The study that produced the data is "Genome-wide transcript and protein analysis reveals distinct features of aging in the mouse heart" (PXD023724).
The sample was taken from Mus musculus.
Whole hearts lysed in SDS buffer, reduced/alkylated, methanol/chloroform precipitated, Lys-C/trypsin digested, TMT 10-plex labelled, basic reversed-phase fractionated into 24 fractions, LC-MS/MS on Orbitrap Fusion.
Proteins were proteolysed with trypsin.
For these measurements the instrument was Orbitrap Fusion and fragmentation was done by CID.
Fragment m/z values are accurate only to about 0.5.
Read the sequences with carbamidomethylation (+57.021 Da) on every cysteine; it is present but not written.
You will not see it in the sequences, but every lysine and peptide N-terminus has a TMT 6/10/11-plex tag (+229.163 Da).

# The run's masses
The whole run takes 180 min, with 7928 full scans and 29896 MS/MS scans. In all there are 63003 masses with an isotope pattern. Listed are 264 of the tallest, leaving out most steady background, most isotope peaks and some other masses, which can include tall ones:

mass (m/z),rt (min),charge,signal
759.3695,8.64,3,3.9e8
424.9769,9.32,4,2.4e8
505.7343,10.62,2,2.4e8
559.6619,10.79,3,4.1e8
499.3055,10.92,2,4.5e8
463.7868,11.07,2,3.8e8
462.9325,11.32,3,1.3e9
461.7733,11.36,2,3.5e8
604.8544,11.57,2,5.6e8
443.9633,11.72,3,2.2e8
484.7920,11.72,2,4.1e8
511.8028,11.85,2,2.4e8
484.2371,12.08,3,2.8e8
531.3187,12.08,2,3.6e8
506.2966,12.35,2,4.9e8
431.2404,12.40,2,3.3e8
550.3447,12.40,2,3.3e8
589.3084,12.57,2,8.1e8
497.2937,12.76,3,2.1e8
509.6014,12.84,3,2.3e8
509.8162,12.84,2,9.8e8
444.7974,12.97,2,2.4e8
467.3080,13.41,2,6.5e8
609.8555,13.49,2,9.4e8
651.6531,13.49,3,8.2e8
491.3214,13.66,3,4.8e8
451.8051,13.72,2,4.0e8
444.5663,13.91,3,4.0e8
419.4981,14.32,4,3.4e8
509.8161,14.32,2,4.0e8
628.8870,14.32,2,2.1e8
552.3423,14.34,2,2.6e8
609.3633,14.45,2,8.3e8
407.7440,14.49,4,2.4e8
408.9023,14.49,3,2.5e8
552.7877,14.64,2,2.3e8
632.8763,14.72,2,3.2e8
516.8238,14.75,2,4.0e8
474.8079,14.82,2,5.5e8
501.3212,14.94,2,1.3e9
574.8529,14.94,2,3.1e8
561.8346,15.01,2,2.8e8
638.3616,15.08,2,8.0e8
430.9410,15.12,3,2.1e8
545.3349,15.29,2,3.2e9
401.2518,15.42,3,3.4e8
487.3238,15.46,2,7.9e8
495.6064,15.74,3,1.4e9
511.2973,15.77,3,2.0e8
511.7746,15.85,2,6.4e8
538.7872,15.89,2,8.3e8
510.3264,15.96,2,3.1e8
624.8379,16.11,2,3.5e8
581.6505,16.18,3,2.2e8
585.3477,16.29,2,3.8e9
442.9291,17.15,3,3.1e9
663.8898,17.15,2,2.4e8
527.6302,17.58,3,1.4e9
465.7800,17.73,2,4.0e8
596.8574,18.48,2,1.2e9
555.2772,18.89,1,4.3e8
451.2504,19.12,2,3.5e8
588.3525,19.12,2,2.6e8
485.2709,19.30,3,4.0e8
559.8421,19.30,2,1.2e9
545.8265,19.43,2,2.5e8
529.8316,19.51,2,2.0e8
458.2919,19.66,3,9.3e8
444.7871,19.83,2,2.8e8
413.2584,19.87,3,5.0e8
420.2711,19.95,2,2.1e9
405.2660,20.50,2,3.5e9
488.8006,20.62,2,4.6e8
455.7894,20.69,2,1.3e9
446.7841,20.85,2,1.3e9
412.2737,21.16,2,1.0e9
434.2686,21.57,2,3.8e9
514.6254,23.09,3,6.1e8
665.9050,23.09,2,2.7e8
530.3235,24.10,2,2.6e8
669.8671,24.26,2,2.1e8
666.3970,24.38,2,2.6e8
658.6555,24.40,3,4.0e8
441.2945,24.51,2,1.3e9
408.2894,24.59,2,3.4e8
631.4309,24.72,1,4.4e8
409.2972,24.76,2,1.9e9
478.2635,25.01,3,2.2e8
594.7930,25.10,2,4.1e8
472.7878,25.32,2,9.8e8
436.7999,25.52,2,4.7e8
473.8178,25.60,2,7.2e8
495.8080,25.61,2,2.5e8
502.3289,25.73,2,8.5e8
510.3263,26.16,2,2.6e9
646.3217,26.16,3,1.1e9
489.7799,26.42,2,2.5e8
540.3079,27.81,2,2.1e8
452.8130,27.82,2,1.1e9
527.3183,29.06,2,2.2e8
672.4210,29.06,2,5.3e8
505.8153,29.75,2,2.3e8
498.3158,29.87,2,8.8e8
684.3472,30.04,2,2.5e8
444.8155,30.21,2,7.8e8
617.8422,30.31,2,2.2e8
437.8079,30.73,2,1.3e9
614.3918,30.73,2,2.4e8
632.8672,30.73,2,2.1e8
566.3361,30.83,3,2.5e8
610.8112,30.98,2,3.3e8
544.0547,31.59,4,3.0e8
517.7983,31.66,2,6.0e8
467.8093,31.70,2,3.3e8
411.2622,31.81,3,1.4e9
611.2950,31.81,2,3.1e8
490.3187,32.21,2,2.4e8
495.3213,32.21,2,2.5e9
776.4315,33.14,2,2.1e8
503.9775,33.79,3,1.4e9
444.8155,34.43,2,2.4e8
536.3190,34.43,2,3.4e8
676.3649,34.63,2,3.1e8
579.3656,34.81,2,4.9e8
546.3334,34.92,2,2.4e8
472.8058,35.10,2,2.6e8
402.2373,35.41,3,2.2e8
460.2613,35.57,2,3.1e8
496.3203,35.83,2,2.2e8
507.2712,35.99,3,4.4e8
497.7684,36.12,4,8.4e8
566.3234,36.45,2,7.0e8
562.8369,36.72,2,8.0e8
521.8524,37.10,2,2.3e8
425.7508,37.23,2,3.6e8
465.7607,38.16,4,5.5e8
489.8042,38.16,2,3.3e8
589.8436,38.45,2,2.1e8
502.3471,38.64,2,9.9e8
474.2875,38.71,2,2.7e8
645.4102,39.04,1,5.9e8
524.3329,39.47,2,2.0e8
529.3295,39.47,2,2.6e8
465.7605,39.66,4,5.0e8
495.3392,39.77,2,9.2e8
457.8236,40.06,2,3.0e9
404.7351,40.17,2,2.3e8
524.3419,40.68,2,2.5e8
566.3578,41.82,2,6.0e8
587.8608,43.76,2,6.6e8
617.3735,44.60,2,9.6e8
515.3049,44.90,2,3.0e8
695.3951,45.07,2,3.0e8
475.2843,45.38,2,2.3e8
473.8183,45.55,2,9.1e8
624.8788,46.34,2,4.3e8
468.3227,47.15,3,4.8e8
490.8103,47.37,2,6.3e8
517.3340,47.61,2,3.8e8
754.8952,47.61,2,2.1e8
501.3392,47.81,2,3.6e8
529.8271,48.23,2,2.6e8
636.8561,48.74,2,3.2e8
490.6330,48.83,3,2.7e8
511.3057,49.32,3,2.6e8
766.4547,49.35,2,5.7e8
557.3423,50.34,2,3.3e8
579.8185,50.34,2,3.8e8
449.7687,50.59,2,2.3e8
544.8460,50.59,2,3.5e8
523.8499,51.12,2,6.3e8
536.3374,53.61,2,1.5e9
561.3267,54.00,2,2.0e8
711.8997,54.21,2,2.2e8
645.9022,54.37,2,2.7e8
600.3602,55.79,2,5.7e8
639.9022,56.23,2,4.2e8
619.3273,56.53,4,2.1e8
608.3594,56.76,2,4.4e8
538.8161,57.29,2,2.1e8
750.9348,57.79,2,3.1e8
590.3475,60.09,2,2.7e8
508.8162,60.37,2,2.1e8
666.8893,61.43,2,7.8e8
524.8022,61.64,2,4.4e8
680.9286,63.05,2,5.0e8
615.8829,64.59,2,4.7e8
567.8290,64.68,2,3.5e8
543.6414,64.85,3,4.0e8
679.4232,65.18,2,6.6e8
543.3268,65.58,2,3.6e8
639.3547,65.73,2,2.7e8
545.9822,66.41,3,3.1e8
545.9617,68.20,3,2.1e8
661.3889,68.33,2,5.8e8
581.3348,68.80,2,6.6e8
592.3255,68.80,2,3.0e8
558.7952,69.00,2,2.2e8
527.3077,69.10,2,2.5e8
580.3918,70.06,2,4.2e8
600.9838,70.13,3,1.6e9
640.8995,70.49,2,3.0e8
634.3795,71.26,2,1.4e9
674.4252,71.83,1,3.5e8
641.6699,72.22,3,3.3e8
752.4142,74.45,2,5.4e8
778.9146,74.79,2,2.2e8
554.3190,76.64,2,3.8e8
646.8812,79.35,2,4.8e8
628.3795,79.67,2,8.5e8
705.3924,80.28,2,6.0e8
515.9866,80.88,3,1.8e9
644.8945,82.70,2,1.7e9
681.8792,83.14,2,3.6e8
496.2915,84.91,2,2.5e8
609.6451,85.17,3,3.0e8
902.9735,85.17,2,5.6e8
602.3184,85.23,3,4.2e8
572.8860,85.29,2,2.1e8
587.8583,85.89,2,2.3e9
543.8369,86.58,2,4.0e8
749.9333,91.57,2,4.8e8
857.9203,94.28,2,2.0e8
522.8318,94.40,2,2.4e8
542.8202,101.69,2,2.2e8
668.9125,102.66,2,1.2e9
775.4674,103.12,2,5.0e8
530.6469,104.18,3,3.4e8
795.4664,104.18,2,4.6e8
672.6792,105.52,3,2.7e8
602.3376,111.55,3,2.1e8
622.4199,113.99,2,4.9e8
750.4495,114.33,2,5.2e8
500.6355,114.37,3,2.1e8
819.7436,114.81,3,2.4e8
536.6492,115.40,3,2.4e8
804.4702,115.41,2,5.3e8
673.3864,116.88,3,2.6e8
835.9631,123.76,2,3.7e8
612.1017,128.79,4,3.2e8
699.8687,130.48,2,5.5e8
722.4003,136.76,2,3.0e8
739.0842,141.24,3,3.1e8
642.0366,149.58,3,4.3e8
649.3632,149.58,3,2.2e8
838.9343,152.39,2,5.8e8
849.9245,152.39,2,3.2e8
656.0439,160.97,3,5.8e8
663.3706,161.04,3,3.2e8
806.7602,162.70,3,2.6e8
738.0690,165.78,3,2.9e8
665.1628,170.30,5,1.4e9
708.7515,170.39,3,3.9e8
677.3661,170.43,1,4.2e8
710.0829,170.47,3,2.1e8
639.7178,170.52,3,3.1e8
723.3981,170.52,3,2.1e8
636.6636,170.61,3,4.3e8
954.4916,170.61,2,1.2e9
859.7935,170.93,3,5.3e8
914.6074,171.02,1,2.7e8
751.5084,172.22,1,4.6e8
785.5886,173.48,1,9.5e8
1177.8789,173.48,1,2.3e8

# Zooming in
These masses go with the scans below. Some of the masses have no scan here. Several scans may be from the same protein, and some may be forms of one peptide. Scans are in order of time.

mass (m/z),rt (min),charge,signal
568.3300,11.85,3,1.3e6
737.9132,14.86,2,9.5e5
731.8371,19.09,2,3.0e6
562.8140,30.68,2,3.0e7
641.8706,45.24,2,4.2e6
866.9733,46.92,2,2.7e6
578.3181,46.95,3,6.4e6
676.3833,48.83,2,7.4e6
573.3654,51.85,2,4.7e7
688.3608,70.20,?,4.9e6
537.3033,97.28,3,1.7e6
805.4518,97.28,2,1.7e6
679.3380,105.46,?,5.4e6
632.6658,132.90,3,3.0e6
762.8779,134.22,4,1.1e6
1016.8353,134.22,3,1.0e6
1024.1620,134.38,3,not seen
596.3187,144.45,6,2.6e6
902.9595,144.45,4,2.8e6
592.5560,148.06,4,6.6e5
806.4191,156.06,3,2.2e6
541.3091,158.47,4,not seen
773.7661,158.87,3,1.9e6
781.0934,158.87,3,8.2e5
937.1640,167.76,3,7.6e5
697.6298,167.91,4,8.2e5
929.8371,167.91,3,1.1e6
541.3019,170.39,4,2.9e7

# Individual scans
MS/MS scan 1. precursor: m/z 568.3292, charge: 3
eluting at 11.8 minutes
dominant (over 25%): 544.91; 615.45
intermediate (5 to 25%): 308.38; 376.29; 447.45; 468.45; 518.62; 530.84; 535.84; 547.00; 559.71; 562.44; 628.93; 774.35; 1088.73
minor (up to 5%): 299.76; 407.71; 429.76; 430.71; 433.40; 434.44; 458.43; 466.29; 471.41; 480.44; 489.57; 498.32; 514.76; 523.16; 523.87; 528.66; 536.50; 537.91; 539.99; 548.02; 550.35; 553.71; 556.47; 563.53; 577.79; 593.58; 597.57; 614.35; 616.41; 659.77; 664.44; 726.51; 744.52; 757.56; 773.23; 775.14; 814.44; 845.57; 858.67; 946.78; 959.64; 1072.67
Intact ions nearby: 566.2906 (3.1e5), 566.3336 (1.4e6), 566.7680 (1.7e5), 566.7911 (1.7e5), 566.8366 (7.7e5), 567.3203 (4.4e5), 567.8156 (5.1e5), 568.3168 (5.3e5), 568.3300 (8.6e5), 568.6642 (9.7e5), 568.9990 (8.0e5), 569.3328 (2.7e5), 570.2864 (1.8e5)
Ions assigned: y1 (376.29); y2 (447.45); y4 (615.45); y4++ (308.38); y5 (744.52); y6 (845.57); b5 (757.56); b6++ (429.76); b7++ (480.44); b8 (1088.73); b8++ (544.91); b10++ (628.93); b11++ (664.44); b8-H2O++ (535.84); precursor-H2O+++ (562.44); y4 isotope (616.41)
ID: RNSAVTTEPAAK
ID confidence: 99%

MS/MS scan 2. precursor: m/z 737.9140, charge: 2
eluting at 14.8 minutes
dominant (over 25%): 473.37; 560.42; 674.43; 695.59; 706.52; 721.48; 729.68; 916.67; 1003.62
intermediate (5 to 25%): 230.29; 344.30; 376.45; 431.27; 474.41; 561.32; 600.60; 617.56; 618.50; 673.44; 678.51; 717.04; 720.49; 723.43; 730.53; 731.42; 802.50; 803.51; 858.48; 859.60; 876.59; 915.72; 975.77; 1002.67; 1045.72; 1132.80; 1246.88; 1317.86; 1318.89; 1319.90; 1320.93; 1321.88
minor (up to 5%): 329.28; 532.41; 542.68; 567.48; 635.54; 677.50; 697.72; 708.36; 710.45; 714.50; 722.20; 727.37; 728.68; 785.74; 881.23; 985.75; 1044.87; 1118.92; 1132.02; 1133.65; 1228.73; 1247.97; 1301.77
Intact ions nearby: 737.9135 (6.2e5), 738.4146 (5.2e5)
Ions assigned: y1 (376.45); y2 (473.37); y4 (617.56); y6 (802.50); b1 (344.30); b2 (431.27); b4 (673.44); b6 (858.48); b8 (1002.67); a3 (532.41); y3 or b3 (560.42); y7 or b7 (915.72)
ID: NSELGQGSPK
ID confidence: 99%

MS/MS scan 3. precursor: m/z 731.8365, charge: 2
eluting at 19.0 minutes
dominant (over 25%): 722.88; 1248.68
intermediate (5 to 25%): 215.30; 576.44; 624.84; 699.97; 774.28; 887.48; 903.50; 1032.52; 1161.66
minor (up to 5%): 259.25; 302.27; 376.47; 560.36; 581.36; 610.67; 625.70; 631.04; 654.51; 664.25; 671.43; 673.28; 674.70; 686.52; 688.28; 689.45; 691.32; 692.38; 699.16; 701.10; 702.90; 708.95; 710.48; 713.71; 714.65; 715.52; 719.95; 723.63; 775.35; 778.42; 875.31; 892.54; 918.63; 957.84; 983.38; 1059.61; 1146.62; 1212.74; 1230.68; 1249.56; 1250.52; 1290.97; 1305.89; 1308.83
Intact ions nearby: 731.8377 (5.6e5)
Ions assigned: y2 (215.30); y3 (302.27); y5 (560.36); y6 (689.45); y8 (887.48); b4 (576.44); b7 (903.50); b8 (1032.52); b9 (1161.66); b10 (1248.68); b10-H2O (1230.68); precursor-H2O++ (722.88); b10 isotope (1249.56)
ID: SSGDPTEEESPV
ID confidence: 99%

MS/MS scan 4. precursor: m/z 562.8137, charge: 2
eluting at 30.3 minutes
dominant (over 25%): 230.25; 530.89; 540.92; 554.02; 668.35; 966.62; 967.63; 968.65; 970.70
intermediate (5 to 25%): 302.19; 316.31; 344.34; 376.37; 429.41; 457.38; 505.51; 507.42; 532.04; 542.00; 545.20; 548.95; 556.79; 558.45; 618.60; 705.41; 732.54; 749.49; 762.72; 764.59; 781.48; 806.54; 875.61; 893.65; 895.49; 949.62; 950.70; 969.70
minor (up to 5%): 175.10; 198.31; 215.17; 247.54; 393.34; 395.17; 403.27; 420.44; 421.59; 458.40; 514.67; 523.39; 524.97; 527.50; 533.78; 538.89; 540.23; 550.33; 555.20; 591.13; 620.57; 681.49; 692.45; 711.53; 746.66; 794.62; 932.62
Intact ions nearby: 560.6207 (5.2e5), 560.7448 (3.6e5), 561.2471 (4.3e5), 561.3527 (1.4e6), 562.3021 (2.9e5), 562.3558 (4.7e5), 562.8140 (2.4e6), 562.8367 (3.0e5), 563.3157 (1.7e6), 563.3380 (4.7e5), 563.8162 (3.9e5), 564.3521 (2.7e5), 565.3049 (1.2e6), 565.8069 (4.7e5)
Ions assigned: y1 (175.10); y4 (420.44); y6 (668.35); y7 (781.48); b1 (344.34); b2 (457.38); b3 (558.45); b4 (705.41); b5 (806.54); b6 (893.65); b7 (950.70); y2-NH3 (215.17); y3-NH3 (302.19); y4-NH3 (403.27); y5-NH3 (550.33); b6-H2O (875.61); b7-H2O (932.62); a1 (316.31); a2 (429.41); precursor-H2O++ (554.02); b2 isotope (458.40)
ID: NITFTSGR
ID confidence: 99%

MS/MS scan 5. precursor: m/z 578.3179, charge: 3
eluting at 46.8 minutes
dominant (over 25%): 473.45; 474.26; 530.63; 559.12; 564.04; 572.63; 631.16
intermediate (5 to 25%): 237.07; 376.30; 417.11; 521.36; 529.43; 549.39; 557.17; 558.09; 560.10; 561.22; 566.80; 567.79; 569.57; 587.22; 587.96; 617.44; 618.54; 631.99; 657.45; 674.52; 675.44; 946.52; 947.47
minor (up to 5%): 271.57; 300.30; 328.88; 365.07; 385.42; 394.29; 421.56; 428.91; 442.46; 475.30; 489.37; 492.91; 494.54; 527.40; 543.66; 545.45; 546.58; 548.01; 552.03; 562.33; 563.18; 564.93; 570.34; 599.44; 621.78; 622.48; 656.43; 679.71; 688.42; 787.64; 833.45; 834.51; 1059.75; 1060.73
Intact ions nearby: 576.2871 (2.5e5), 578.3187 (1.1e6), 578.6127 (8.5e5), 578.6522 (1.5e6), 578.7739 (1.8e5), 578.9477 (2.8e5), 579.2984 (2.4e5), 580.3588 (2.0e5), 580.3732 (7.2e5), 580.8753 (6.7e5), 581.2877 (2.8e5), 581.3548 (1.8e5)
Ions assigned: y1 (376.30); y2 (473.45); y5 (674.52); y6 (787.64); y6++ (394.29); b6 (833.45); b7 (946.52); b8 (1059.75); b8++ (530.63); b10++ (587.22); b11++ (631.16); y5-H2O (656.43); y9++ or b9++ (559.12); y4 or b4 (617.44); precursor-H2O+++ (572.63); b7 isotope (947.47)
ID: SDANTDLIGGSPK
ID confidence: 99%

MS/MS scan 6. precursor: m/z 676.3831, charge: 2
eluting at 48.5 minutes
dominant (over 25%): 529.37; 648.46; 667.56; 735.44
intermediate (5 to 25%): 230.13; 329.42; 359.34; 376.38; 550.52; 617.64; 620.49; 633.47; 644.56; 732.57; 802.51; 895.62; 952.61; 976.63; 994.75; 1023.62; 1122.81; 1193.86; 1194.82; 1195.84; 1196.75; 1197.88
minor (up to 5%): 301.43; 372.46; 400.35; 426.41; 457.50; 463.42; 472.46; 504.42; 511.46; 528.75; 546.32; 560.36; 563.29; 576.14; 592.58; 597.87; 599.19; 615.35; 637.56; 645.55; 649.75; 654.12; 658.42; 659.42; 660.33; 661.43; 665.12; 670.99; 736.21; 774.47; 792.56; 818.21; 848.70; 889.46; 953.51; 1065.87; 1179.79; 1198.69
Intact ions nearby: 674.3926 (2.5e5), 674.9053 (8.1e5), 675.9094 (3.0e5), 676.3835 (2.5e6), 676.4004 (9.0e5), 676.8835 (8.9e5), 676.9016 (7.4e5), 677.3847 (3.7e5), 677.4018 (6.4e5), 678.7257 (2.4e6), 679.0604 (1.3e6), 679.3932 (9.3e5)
Ions assigned: y1 (376.38); y2 (463.42); y3 (550.52); y5 (792.56); y6 (952.61); b2 (400.35); b3 (560.36); b5 (802.51); b6 (889.46); b7 (976.63); y1-NH3 (359.34); y4-H2O (661.43); a2 (372.46); precursor-H2O++ (667.56); y6 isotope (953.51)
ID: GLCLESSK
ID confidence: 90%

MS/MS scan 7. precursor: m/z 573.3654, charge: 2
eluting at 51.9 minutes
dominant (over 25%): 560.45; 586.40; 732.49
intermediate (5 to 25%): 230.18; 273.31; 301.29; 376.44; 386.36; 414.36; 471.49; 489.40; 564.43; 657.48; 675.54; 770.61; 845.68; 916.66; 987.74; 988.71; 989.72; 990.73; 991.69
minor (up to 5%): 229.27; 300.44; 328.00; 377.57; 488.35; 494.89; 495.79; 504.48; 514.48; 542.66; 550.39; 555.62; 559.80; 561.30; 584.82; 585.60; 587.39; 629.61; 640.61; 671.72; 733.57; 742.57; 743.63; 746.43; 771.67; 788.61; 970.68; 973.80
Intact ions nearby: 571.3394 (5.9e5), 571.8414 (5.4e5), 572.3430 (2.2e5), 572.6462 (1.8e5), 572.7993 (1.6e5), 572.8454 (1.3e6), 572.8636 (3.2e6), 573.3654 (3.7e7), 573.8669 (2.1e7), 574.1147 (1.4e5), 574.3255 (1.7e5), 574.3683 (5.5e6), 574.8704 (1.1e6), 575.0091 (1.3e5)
Ions assigned: y1 (376.44); y2 (489.40); y3 (560.45); y4 (675.54); y5 (732.49); y6 (845.68); b1 (301.29); b2 (414.36); b4 (586.40); b5 (657.48); b6 (770.61); a1 (273.31); a2 (386.36); precursor-H2O++ (564.43); y1 isotope (377.57); y3 isotope (561.30); b4 isotope (587.39); y5 isotope (733.57); b6 isotope (771.67)
ID: AIGN[Deamidated]ALK
ID confidence: 99%

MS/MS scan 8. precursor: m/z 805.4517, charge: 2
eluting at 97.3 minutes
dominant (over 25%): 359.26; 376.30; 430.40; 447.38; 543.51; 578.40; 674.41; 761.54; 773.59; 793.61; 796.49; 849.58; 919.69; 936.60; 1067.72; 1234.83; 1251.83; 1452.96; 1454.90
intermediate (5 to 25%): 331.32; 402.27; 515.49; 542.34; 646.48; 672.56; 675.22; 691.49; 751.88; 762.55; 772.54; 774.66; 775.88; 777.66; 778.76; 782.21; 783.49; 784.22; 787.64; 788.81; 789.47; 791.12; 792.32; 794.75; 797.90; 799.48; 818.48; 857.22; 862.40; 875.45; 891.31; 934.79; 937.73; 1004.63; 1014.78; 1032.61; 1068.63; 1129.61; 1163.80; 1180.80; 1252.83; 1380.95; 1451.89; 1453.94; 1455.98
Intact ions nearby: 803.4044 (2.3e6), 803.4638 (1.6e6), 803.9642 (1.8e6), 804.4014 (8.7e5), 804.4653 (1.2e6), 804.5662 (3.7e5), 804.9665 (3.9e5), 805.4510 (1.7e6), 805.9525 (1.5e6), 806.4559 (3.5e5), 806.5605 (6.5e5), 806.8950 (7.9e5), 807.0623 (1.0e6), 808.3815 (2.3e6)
Ions assigned: y1 (376.30); y2 (447.38); y3 (578.40); y4 (691.49); y6 (849.58); y7 (936.60); y8 (1067.72); y9 (1180.80); y10 (1251.83); b1 (359.26); b2 (430.40); b3 (543.51); b4 (674.41); b5 (761.54); b6 (818.48); b7 (919.69); b8 (1032.61); b9 (1163.80); b10 (1234.83); b8-H2O (1014.78); a1 (331.32); a2 (402.27); a3 (515.49); a4 (646.48); a8 (1004.63); precursor-H2O++ (796.49); b4 isotope (675.22); b5 isotope (762.55); y7 isotope (937.73); y8 isotope (1068.63); y10 isotope (1252.83)
ID: EALMSGTLMAK
ID confidence: 99%

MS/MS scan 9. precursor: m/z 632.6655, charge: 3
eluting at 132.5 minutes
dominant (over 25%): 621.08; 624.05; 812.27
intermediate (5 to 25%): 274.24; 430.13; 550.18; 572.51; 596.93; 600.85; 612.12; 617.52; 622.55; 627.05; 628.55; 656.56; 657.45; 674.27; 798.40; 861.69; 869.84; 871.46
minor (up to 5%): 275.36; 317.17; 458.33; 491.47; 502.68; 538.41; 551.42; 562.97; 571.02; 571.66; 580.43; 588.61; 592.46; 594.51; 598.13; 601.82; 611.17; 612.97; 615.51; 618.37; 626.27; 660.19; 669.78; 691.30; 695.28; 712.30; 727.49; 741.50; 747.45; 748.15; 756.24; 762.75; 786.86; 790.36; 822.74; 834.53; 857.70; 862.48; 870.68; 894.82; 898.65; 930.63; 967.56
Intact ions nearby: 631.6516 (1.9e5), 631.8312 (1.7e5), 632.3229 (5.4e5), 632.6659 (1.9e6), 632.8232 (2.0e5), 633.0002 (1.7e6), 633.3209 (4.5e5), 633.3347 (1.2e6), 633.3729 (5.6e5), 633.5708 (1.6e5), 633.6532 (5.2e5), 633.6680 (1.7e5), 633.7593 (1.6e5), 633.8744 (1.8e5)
Ions assigned: y2 (274.24); y4 (550.18); y7++ (458.33); y10++ (621.08); b1 (317.17); b2 (430.13); b4 (656.56); b10++ (674.27); b12++ (812.27); b13++ (861.69); precursor-H2O+++ (627.05); b4 isotope (657.45)
ID: SLPEVPETIEFEVR + a sodium ion in place of a proton (+21.982 Da) (site open)
ID confidence: 90%

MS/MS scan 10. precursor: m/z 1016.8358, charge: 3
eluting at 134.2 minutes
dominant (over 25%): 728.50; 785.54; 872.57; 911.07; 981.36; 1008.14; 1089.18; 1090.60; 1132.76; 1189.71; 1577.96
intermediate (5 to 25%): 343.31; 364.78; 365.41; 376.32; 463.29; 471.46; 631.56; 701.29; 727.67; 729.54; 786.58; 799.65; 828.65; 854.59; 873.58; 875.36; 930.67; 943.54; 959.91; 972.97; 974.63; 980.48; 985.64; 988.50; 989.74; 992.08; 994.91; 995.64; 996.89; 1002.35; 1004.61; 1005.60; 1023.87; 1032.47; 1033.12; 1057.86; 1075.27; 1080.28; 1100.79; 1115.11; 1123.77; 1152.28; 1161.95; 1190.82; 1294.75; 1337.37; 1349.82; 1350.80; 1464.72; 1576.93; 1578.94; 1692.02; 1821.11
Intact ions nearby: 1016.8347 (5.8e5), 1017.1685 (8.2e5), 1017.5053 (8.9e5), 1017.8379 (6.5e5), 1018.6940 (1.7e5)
Ions assigned: y1 (376.32); y2 (463.29); y4 (631.56); y5 (728.50); y5++ (364.78); y6 (785.54); y7 (872.57); y8 (985.64); y9 (1100.79); y15++ (930.67); y16++ (980.48); b1 (343.31); b2 (471.46); b6 (943.54); b7 (1090.60); b8 (1189.71); b9 (1349.82); b10 (1464.72); b11 (1577.96); b12 (1692.02); b13++ (911.07); b15++ (1032.47); b16++ (1089.18); b17++ (1132.76); b22++ (1337.37); y7-H2O (854.59); y12-H2O++ (727.67); b16-H2O++ (1080.28); b17-H2O++ (1123.77); b18-H2O++ (1152.28); y5 isotope (729.54); y6 isotope (786.58); y7 isotope (873.58); b8 isotope (1190.82); b9 isotope (1350.80); b11 isotope (1578.94)
ID: IQPEDMFVCDINEQDISGPPASK
ID confidence: 99%

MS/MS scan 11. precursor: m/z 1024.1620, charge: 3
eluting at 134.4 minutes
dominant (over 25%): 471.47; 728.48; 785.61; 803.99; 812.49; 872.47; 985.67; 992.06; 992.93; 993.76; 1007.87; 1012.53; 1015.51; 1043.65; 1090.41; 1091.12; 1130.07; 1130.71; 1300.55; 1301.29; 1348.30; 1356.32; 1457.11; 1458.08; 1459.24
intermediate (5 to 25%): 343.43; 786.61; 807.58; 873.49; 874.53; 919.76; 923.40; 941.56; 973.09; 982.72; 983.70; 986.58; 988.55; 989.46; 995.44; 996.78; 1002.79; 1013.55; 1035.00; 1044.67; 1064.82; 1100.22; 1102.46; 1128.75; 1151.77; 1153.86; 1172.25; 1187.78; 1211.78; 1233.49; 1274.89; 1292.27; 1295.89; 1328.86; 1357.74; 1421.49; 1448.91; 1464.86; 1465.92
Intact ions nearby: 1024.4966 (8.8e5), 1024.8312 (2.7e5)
Against scan 10, this peptide measures about 21.98 Da heavier. Recurring here: scan 10's b1, b2, b7, b10, y5, y6, y7 and y8. Shifted by that mass, divided by the ion's charge: that scan's b15++ to 1043.65, b16++ to 1100.22, b22++ to 1348.30, y15++ to 941.56.
Ions assigned: y5 (728.48); y6 (785.61); y7 (872.47); y8 (985.67); y13++ (803.99); y15++ (941.56); y17++ (1064.82); y18++ (1130.07); y19++ (1187.78); y21++ (1300.55); b1 (343.43); b2 (471.47); b5 (812.49); b7 (1090.41); b10 (1464.86); b15++ (1043.65); b16++ (1100.22); b18++ (1172.25); b22++ (1348.30); b16-H2O++ (1091.12); b21-H2O++ (1295.89); b19-H2O++ or y10-NH3 (1211.78); y6 isotope (786.61); y7 isotope (873.49); y8 isotope (986.58); b10 isotope (1465.92)
ID: IQPEDMFVCDINEQDISGPPASK + a sodium ion in place of a proton (+21.982 Da) (site open)
ID confidence: 90%

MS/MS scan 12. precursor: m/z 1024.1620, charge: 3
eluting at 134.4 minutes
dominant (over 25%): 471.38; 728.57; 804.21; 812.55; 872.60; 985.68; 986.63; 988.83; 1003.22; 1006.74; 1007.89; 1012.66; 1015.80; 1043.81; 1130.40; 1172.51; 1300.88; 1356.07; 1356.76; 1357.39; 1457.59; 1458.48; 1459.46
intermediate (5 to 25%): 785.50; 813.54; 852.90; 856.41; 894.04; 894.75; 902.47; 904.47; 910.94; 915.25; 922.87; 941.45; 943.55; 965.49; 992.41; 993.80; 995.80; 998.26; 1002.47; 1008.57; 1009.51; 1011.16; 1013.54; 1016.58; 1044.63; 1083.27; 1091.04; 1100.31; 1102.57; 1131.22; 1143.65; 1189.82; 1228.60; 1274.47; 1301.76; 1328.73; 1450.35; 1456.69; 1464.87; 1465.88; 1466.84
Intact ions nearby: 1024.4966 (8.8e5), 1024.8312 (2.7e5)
Same precursor as scan 11 and at about the same time. The peaks in common include scan 11's y5, y6, y7, y8, y13++, y15++, y18++ and y21++.
Ions assigned: y5 (728.57); y6 (785.50); y7 (872.60); y8 (985.68); y13++ (804.21); y15++ (941.45); y18++ (1130.40); y21++ (1300.88); b2 (471.38); b5 (812.55); b6 (943.55); b8 (1189.82); b10 (1464.87); b15++ (1043.81); b16++ (1100.31); b17++ (1143.65); b18++ (1172.51); b16-H2O++ (1091.04); b5 isotope (813.54); y8 isotope (986.63); b10 isotope (1465.88)
ID: IQPEDMFVCDINEQDISGPPASK + a sodium ion in place of a proton (+21.982 Da) (site open)
ID confidence: 90%

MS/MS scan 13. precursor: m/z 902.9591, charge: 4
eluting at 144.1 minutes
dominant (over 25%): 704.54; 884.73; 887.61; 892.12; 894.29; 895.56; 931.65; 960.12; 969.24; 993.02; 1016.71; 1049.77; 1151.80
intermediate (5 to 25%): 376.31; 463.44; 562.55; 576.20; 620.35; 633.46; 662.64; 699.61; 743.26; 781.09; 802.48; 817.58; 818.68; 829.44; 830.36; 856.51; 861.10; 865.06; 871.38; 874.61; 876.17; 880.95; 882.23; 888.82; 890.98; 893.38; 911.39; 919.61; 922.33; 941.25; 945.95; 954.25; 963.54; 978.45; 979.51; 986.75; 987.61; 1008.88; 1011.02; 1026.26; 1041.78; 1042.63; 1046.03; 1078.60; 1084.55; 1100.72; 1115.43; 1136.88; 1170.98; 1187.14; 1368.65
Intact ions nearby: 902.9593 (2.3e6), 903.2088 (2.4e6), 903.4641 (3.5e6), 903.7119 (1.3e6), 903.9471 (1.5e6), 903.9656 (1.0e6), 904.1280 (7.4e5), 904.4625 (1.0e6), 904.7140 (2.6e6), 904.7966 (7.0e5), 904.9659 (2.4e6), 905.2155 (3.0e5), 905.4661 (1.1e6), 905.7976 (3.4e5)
Ions assigned: none
ID: not identified

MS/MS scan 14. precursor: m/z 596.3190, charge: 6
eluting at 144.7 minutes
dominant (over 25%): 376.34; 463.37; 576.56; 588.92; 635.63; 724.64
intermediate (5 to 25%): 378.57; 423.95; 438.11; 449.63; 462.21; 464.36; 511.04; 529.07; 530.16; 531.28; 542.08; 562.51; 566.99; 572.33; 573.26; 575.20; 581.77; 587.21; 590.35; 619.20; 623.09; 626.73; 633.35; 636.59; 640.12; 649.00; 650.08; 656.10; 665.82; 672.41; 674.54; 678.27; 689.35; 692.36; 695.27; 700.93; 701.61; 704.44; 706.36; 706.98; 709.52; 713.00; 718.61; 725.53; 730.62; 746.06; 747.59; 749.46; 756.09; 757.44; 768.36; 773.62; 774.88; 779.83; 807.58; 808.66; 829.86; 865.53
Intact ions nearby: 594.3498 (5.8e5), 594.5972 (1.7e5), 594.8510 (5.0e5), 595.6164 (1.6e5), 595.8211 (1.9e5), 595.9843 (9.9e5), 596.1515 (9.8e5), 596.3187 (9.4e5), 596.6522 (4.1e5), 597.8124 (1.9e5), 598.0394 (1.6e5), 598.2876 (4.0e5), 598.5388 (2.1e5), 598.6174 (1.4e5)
Ions assigned: y1 (376.34); y2 (463.37); y3 (562.51); y4 (633.35); y5 (704.44); y10++ (635.63); b4 (674.54); b5 (773.62); b11++ (756.09); b3 or y9++ (587.21); y2 isotope (464.36)
ID: EVESVTPEHCIFASNTSALPINQIAAVSK via the M+2 peak
ID confidence: 98%

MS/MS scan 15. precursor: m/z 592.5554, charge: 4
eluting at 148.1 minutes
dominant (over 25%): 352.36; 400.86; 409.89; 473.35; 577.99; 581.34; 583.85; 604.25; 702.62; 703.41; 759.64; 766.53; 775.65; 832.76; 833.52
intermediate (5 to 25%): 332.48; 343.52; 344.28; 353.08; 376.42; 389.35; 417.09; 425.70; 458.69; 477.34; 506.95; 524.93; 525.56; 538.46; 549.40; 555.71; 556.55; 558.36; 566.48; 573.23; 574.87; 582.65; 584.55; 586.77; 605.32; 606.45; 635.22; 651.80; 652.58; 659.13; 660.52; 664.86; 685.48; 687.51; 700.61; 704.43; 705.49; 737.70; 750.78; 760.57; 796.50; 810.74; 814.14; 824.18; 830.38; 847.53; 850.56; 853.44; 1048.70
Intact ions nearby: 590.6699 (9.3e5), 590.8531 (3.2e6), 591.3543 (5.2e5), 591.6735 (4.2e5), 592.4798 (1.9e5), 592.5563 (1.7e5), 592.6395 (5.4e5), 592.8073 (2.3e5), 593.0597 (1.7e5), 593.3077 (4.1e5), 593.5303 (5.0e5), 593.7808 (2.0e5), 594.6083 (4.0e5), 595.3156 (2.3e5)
Ions assigned: y1 (376.42); y2 (477.34); y3 (606.45); y4 (703.41); y4++ (352.36); y5 (850.56); y9++ (660.52); y11++ (775.65); b2 (473.35); b4 (705.49); b7 (1048.70); b8++ (581.34); b11++ (759.64); y4-H2O (685.48); b3 or y8++ (604.25); y4 isotope (704.43)
ID: DQMTIDDLNEIFPETK
ID confidence: 99%

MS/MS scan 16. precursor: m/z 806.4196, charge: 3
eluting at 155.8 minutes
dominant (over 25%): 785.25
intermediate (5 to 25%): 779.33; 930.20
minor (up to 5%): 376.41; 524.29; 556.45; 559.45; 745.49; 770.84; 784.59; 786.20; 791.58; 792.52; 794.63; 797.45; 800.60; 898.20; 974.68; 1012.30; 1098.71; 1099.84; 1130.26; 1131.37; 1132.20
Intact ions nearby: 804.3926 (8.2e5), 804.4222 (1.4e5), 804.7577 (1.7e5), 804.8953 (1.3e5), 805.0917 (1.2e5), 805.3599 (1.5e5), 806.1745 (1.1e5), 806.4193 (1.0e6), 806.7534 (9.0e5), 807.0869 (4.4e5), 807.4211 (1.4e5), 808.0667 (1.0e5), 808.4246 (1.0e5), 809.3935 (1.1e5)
Ions assigned: none
ID: no reliable match

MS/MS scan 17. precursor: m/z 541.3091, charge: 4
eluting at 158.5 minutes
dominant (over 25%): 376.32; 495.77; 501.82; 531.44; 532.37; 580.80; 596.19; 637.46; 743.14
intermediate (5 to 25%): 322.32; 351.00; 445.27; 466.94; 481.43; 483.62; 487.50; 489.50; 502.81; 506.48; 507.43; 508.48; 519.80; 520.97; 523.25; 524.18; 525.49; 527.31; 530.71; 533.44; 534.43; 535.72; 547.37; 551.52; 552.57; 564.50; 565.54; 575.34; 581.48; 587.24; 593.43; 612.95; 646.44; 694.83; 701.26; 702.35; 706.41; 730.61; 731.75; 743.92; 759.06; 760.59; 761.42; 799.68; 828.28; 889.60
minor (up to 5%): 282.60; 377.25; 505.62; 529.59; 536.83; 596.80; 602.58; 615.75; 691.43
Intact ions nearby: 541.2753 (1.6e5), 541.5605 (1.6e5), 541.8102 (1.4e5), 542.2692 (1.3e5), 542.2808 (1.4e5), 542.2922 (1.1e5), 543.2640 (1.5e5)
Ions assigned: y1 (376.32); y2 (489.50); y4++ (322.32); y5++ (351.00); y8++ (531.44); y9++ (580.80); y10++ (637.46); y12++ (759.06); b3 (547.37); b4 (646.44); b6 (889.60); b7++ (501.82); b8++ (551.52); b12++ (760.59)
ID: M[Oxidation]GLVDQLVEPLGPGIK plus a sodium ion in place of a proton (+21.982 Da), site not determined
ID confidence: 90%

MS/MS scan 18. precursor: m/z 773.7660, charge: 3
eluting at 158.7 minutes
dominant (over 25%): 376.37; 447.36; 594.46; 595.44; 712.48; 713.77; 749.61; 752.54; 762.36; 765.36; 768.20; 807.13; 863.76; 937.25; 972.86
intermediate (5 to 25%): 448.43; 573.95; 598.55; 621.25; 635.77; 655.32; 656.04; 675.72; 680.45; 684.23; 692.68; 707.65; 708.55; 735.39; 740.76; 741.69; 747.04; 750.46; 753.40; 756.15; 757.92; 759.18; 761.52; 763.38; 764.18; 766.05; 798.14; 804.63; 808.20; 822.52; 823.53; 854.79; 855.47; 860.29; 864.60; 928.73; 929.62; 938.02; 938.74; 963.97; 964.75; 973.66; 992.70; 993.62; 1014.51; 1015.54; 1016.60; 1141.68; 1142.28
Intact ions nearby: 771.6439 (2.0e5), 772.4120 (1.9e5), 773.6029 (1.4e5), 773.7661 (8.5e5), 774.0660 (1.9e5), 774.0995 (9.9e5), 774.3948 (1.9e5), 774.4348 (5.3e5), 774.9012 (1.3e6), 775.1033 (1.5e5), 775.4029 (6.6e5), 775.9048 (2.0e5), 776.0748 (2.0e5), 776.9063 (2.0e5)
Ions assigned: y1 (376.37); y2 (447.36); y3 (594.46); y4 (707.65); y5 (822.52); y7 (992.70); y12++ (756.15); b4 (598.55); b5 (712.48); b7 (938.74); b10++ (621.25); b13++ (749.61); b14++ (807.13); b15++ (863.76); b16++ (937.25); b17++ (972.86); y12-H2O++ (747.04); b14-H2O++ (798.14); y13++ or y5-H2O (804.63); y2 isotope (448.43); y3 isotope (595.44); y5 isotope (823.53)
ID: LAALNPESNTSGLDIFAK
ID confidence: 99%

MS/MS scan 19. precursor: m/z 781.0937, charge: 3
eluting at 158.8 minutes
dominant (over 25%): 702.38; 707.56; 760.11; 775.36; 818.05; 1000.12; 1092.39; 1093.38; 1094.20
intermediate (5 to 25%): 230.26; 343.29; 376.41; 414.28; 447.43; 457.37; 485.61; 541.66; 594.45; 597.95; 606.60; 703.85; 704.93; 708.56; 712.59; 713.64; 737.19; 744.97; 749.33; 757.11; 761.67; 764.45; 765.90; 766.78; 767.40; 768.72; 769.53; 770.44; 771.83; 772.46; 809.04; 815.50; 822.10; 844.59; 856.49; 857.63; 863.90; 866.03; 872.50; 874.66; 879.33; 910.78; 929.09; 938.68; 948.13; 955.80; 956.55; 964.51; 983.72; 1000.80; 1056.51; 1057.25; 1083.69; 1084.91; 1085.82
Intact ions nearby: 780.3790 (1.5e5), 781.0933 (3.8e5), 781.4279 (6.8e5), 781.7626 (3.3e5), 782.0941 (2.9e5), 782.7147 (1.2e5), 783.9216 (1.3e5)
Relative to scan 18, the neutral mass is about 21.98 Da heavier. Recurring here: scan 18's b5, b7, y1, y2, y3 and y4. Moved by the same mass, divided by the ion's charge: scan 18's b14++ to 818.05, b15++ to 874.66, b16++ to 948.13, b17++ to 983.72, y5 to 844.59.
Ions assigned: y1 (376.41); y2 (447.43); y3 (594.45); y4 (707.56); y5 (844.59); y11++ (702.38); y13++ (815.50); y14++ (872.50); y15++ (929.09); y16++ (964.51); y17++ (1000.12); b1 (343.29); b2 (414.28); b5 (712.59); b7 (938.68); b14++ (818.05); b15++ (874.66); b16++ (948.13); b17++ (983.72); y8-H2O (1083.69); b14-H2O++ (809.04); a3 (457.37); precursor-H2O+++ (775.36); y4 isotope (708.56)
ID: LAALNPESNTSGLDIFAK, carrying a sodium ion in place of a proton (+21.982 Da) at an undetermined site
ID confidence: 90%

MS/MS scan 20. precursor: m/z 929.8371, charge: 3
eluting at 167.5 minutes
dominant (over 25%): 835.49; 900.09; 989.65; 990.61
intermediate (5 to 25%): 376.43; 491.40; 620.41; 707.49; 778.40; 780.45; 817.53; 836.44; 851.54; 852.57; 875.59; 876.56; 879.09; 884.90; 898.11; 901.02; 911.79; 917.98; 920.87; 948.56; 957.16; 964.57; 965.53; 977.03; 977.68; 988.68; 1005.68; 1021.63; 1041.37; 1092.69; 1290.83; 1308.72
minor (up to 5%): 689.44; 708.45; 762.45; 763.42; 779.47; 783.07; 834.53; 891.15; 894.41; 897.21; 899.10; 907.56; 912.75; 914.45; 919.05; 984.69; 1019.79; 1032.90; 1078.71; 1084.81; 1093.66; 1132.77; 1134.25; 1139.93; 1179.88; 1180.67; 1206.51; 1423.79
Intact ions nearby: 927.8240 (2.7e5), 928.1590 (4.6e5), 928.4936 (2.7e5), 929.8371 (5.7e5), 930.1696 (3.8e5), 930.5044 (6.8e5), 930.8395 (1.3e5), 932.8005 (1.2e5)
Ions assigned: y1 (376.43); y2 (491.40); y3 (620.41); y4 (707.49); y5 (778.40); y6 (835.49); y7 (948.56); y9 (1132.77); y14++ (851.54); y15++ (900.09); y16++ (957.16); b5 (762.45); b6 (875.59); b7 (989.65); b15++ (920.87); b16++ (977.03); b18++ (1041.37); b19++ (1084.81); y4-H2O (689.44); y6-H2O (817.53); y4 isotope (708.45); b5 isotope (763.42); y5 isotope (779.47); y6 isotope (836.44); b6 isotope (876.56); b7 isotope (990.61)
ID: NFSAIINPPQACILAIGASEDK
ID confidence: 99%

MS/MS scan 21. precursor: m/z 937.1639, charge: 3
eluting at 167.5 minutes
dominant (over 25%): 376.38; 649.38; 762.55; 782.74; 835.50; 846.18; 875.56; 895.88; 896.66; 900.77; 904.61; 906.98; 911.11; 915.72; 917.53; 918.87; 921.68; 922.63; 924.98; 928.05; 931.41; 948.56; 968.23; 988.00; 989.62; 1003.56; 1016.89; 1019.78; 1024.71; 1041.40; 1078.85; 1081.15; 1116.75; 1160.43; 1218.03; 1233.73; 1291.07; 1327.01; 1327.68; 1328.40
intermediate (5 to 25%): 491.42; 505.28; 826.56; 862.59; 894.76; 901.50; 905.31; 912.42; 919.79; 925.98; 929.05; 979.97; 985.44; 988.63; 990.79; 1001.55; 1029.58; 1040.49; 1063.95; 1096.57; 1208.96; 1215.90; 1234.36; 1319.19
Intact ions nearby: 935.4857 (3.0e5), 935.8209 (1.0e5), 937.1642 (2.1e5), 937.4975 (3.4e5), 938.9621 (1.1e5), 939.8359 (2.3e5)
Ions assigned: none
ID: unidentified

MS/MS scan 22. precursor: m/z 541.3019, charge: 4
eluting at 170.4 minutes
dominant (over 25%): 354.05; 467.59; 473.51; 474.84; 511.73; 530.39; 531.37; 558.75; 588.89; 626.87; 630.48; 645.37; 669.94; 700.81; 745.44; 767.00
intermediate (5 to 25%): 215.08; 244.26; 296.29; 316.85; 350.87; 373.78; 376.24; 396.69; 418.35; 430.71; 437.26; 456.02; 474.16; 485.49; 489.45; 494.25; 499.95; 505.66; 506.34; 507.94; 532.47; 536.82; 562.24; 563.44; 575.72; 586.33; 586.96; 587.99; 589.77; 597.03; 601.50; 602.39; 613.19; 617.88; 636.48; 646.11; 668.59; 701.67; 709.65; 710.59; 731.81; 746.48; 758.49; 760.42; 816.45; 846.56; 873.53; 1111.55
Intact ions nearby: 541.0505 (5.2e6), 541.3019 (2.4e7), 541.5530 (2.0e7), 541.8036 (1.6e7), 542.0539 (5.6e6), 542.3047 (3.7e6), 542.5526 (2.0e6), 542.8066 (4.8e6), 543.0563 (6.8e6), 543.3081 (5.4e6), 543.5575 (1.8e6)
Same precursor as scan 17, but 12 min later. A modification may sit on another residue here, which would move the fragments between the two sites. Shared peaks include scan 17's b12++, y1, y2 and y5++.
Ions assigned: y1 (376.24); y2 (489.45); y5++ (350.87); y7++ (456.02); y9++ (588.89); y10++ (645.37); y11++ (709.65); y12++ (767.00); y13++ (816.45); b2 (418.35); b3 (531.37); b4 (630.48); b5 (745.44); b6 (873.53); b9++ (626.87); b12++ (760.42); b9-H2O++ (617.88); a4 (602.39); precursor-H2O++++ (536.82); b3 isotope (532.47); b5 isotope (746.48)
ID: MGLVDQLVEPLGPGIK, carrying a calcium ion in place of two protons (+37.947 Da) at an undetermined site
ID confidence: 90%

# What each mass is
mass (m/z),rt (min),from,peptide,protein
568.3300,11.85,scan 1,RNSAVTTEPAAK,Map4
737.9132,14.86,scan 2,NSELGQGSPK,Map4
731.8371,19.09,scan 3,SSGDPTEEESPV,Slc16a1
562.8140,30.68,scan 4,NITFTSGR,Map4
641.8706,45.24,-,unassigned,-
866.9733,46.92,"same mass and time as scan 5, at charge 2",SDANTDLIGGSPK,Slc16a1
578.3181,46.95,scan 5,SDANTDLIGGSPK,Slc16a1
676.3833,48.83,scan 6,GLCLESSK,Map4
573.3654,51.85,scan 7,AIGN[Deamidated]ALK,Atp5pd
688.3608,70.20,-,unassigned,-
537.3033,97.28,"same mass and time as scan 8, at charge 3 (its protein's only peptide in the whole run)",EALMSGTLMAK,Perm1 (rests on one peptide)
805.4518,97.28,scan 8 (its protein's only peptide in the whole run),EALMSGTLMAK,Perm1 (rests on one peptide)
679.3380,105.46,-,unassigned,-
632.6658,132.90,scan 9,"SLPEVPETIEFEVR, carrying a sodium ion in place of a proton (+21.982 Da) at an undetermined site",Hspg2
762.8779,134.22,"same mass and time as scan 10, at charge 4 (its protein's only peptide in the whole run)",IQPEDMFVCDINEQDISGPPASK,Apip (rests on one peptide)
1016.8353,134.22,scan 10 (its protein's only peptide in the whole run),IQPEDMFVCDINEQDISGPPASK,Apip (rests on one peptide)
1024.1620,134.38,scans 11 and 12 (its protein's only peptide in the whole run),"IQPEDMFVCDINEQDISGPPASK plus a sodium ion in place of a proton (+21.982 Da), site not determined",Apip (rests on one peptide)
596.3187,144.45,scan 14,EVESVTPEHCIFASNTSALPINQIAAVSK via the M+2 peak,Hadha
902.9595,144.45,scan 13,unassigned,-
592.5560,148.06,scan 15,DQMTIDDLNEIFPETK,Atp5pd
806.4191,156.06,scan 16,unassigned,-
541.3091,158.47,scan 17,"M[Oxidation]GLVDQLVEPLGPGIK and a sodium ion in place of a proton (+21.982 Da), position not fixed by the fragments",Hadha
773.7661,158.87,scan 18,LAALNPESNTSGLDIFAK,Clic1
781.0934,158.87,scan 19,LAALNPESNTSGLDIFAK with a sodium ion in place of a proton (+21.982 Da) (unlocalised),Clic1
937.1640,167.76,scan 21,unassigned,-
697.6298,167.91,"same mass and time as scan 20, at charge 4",NFSAIINPPQACILAIGASEDK,Dlat
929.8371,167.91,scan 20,NFSAIINPPQACILAIGASEDK,Dlat
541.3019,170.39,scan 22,MGLVDQLVEPLGPGIK + a calcium ion in place of two protons (+37.947 Da) (site open),Hadha

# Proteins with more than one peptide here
- Scans 1, 2, 4 and 6: 4 peptides of Microtubule-associated protein (Map4, A0A0G2JFH2). These scans cover residues 449-456, 587-596, 636-647 and 732-739 of its 1441 residues.
- Scans 3 and 5: 2 peptides of Monocarboxylate transporter 1 (Slc16a1, P53986). These scans cover residues 220-232 and 482-493 of its 493 residues.
- Scans 7 and 15: 2 peptides of ATP synthase peripheral stalk subunit d, mitochondrial (Atp5pd, Q9DCX2). These scans cover residues 26-32 and 129-144 of its 161 residues.
- Scans 14, 17 and 22: 2 peptides of Trifunctional enzyme subunit alpha, mitochondrial (Hadha, Q8BMS1). These scans cover residues 215-230 and 461-489 of its 763 residues.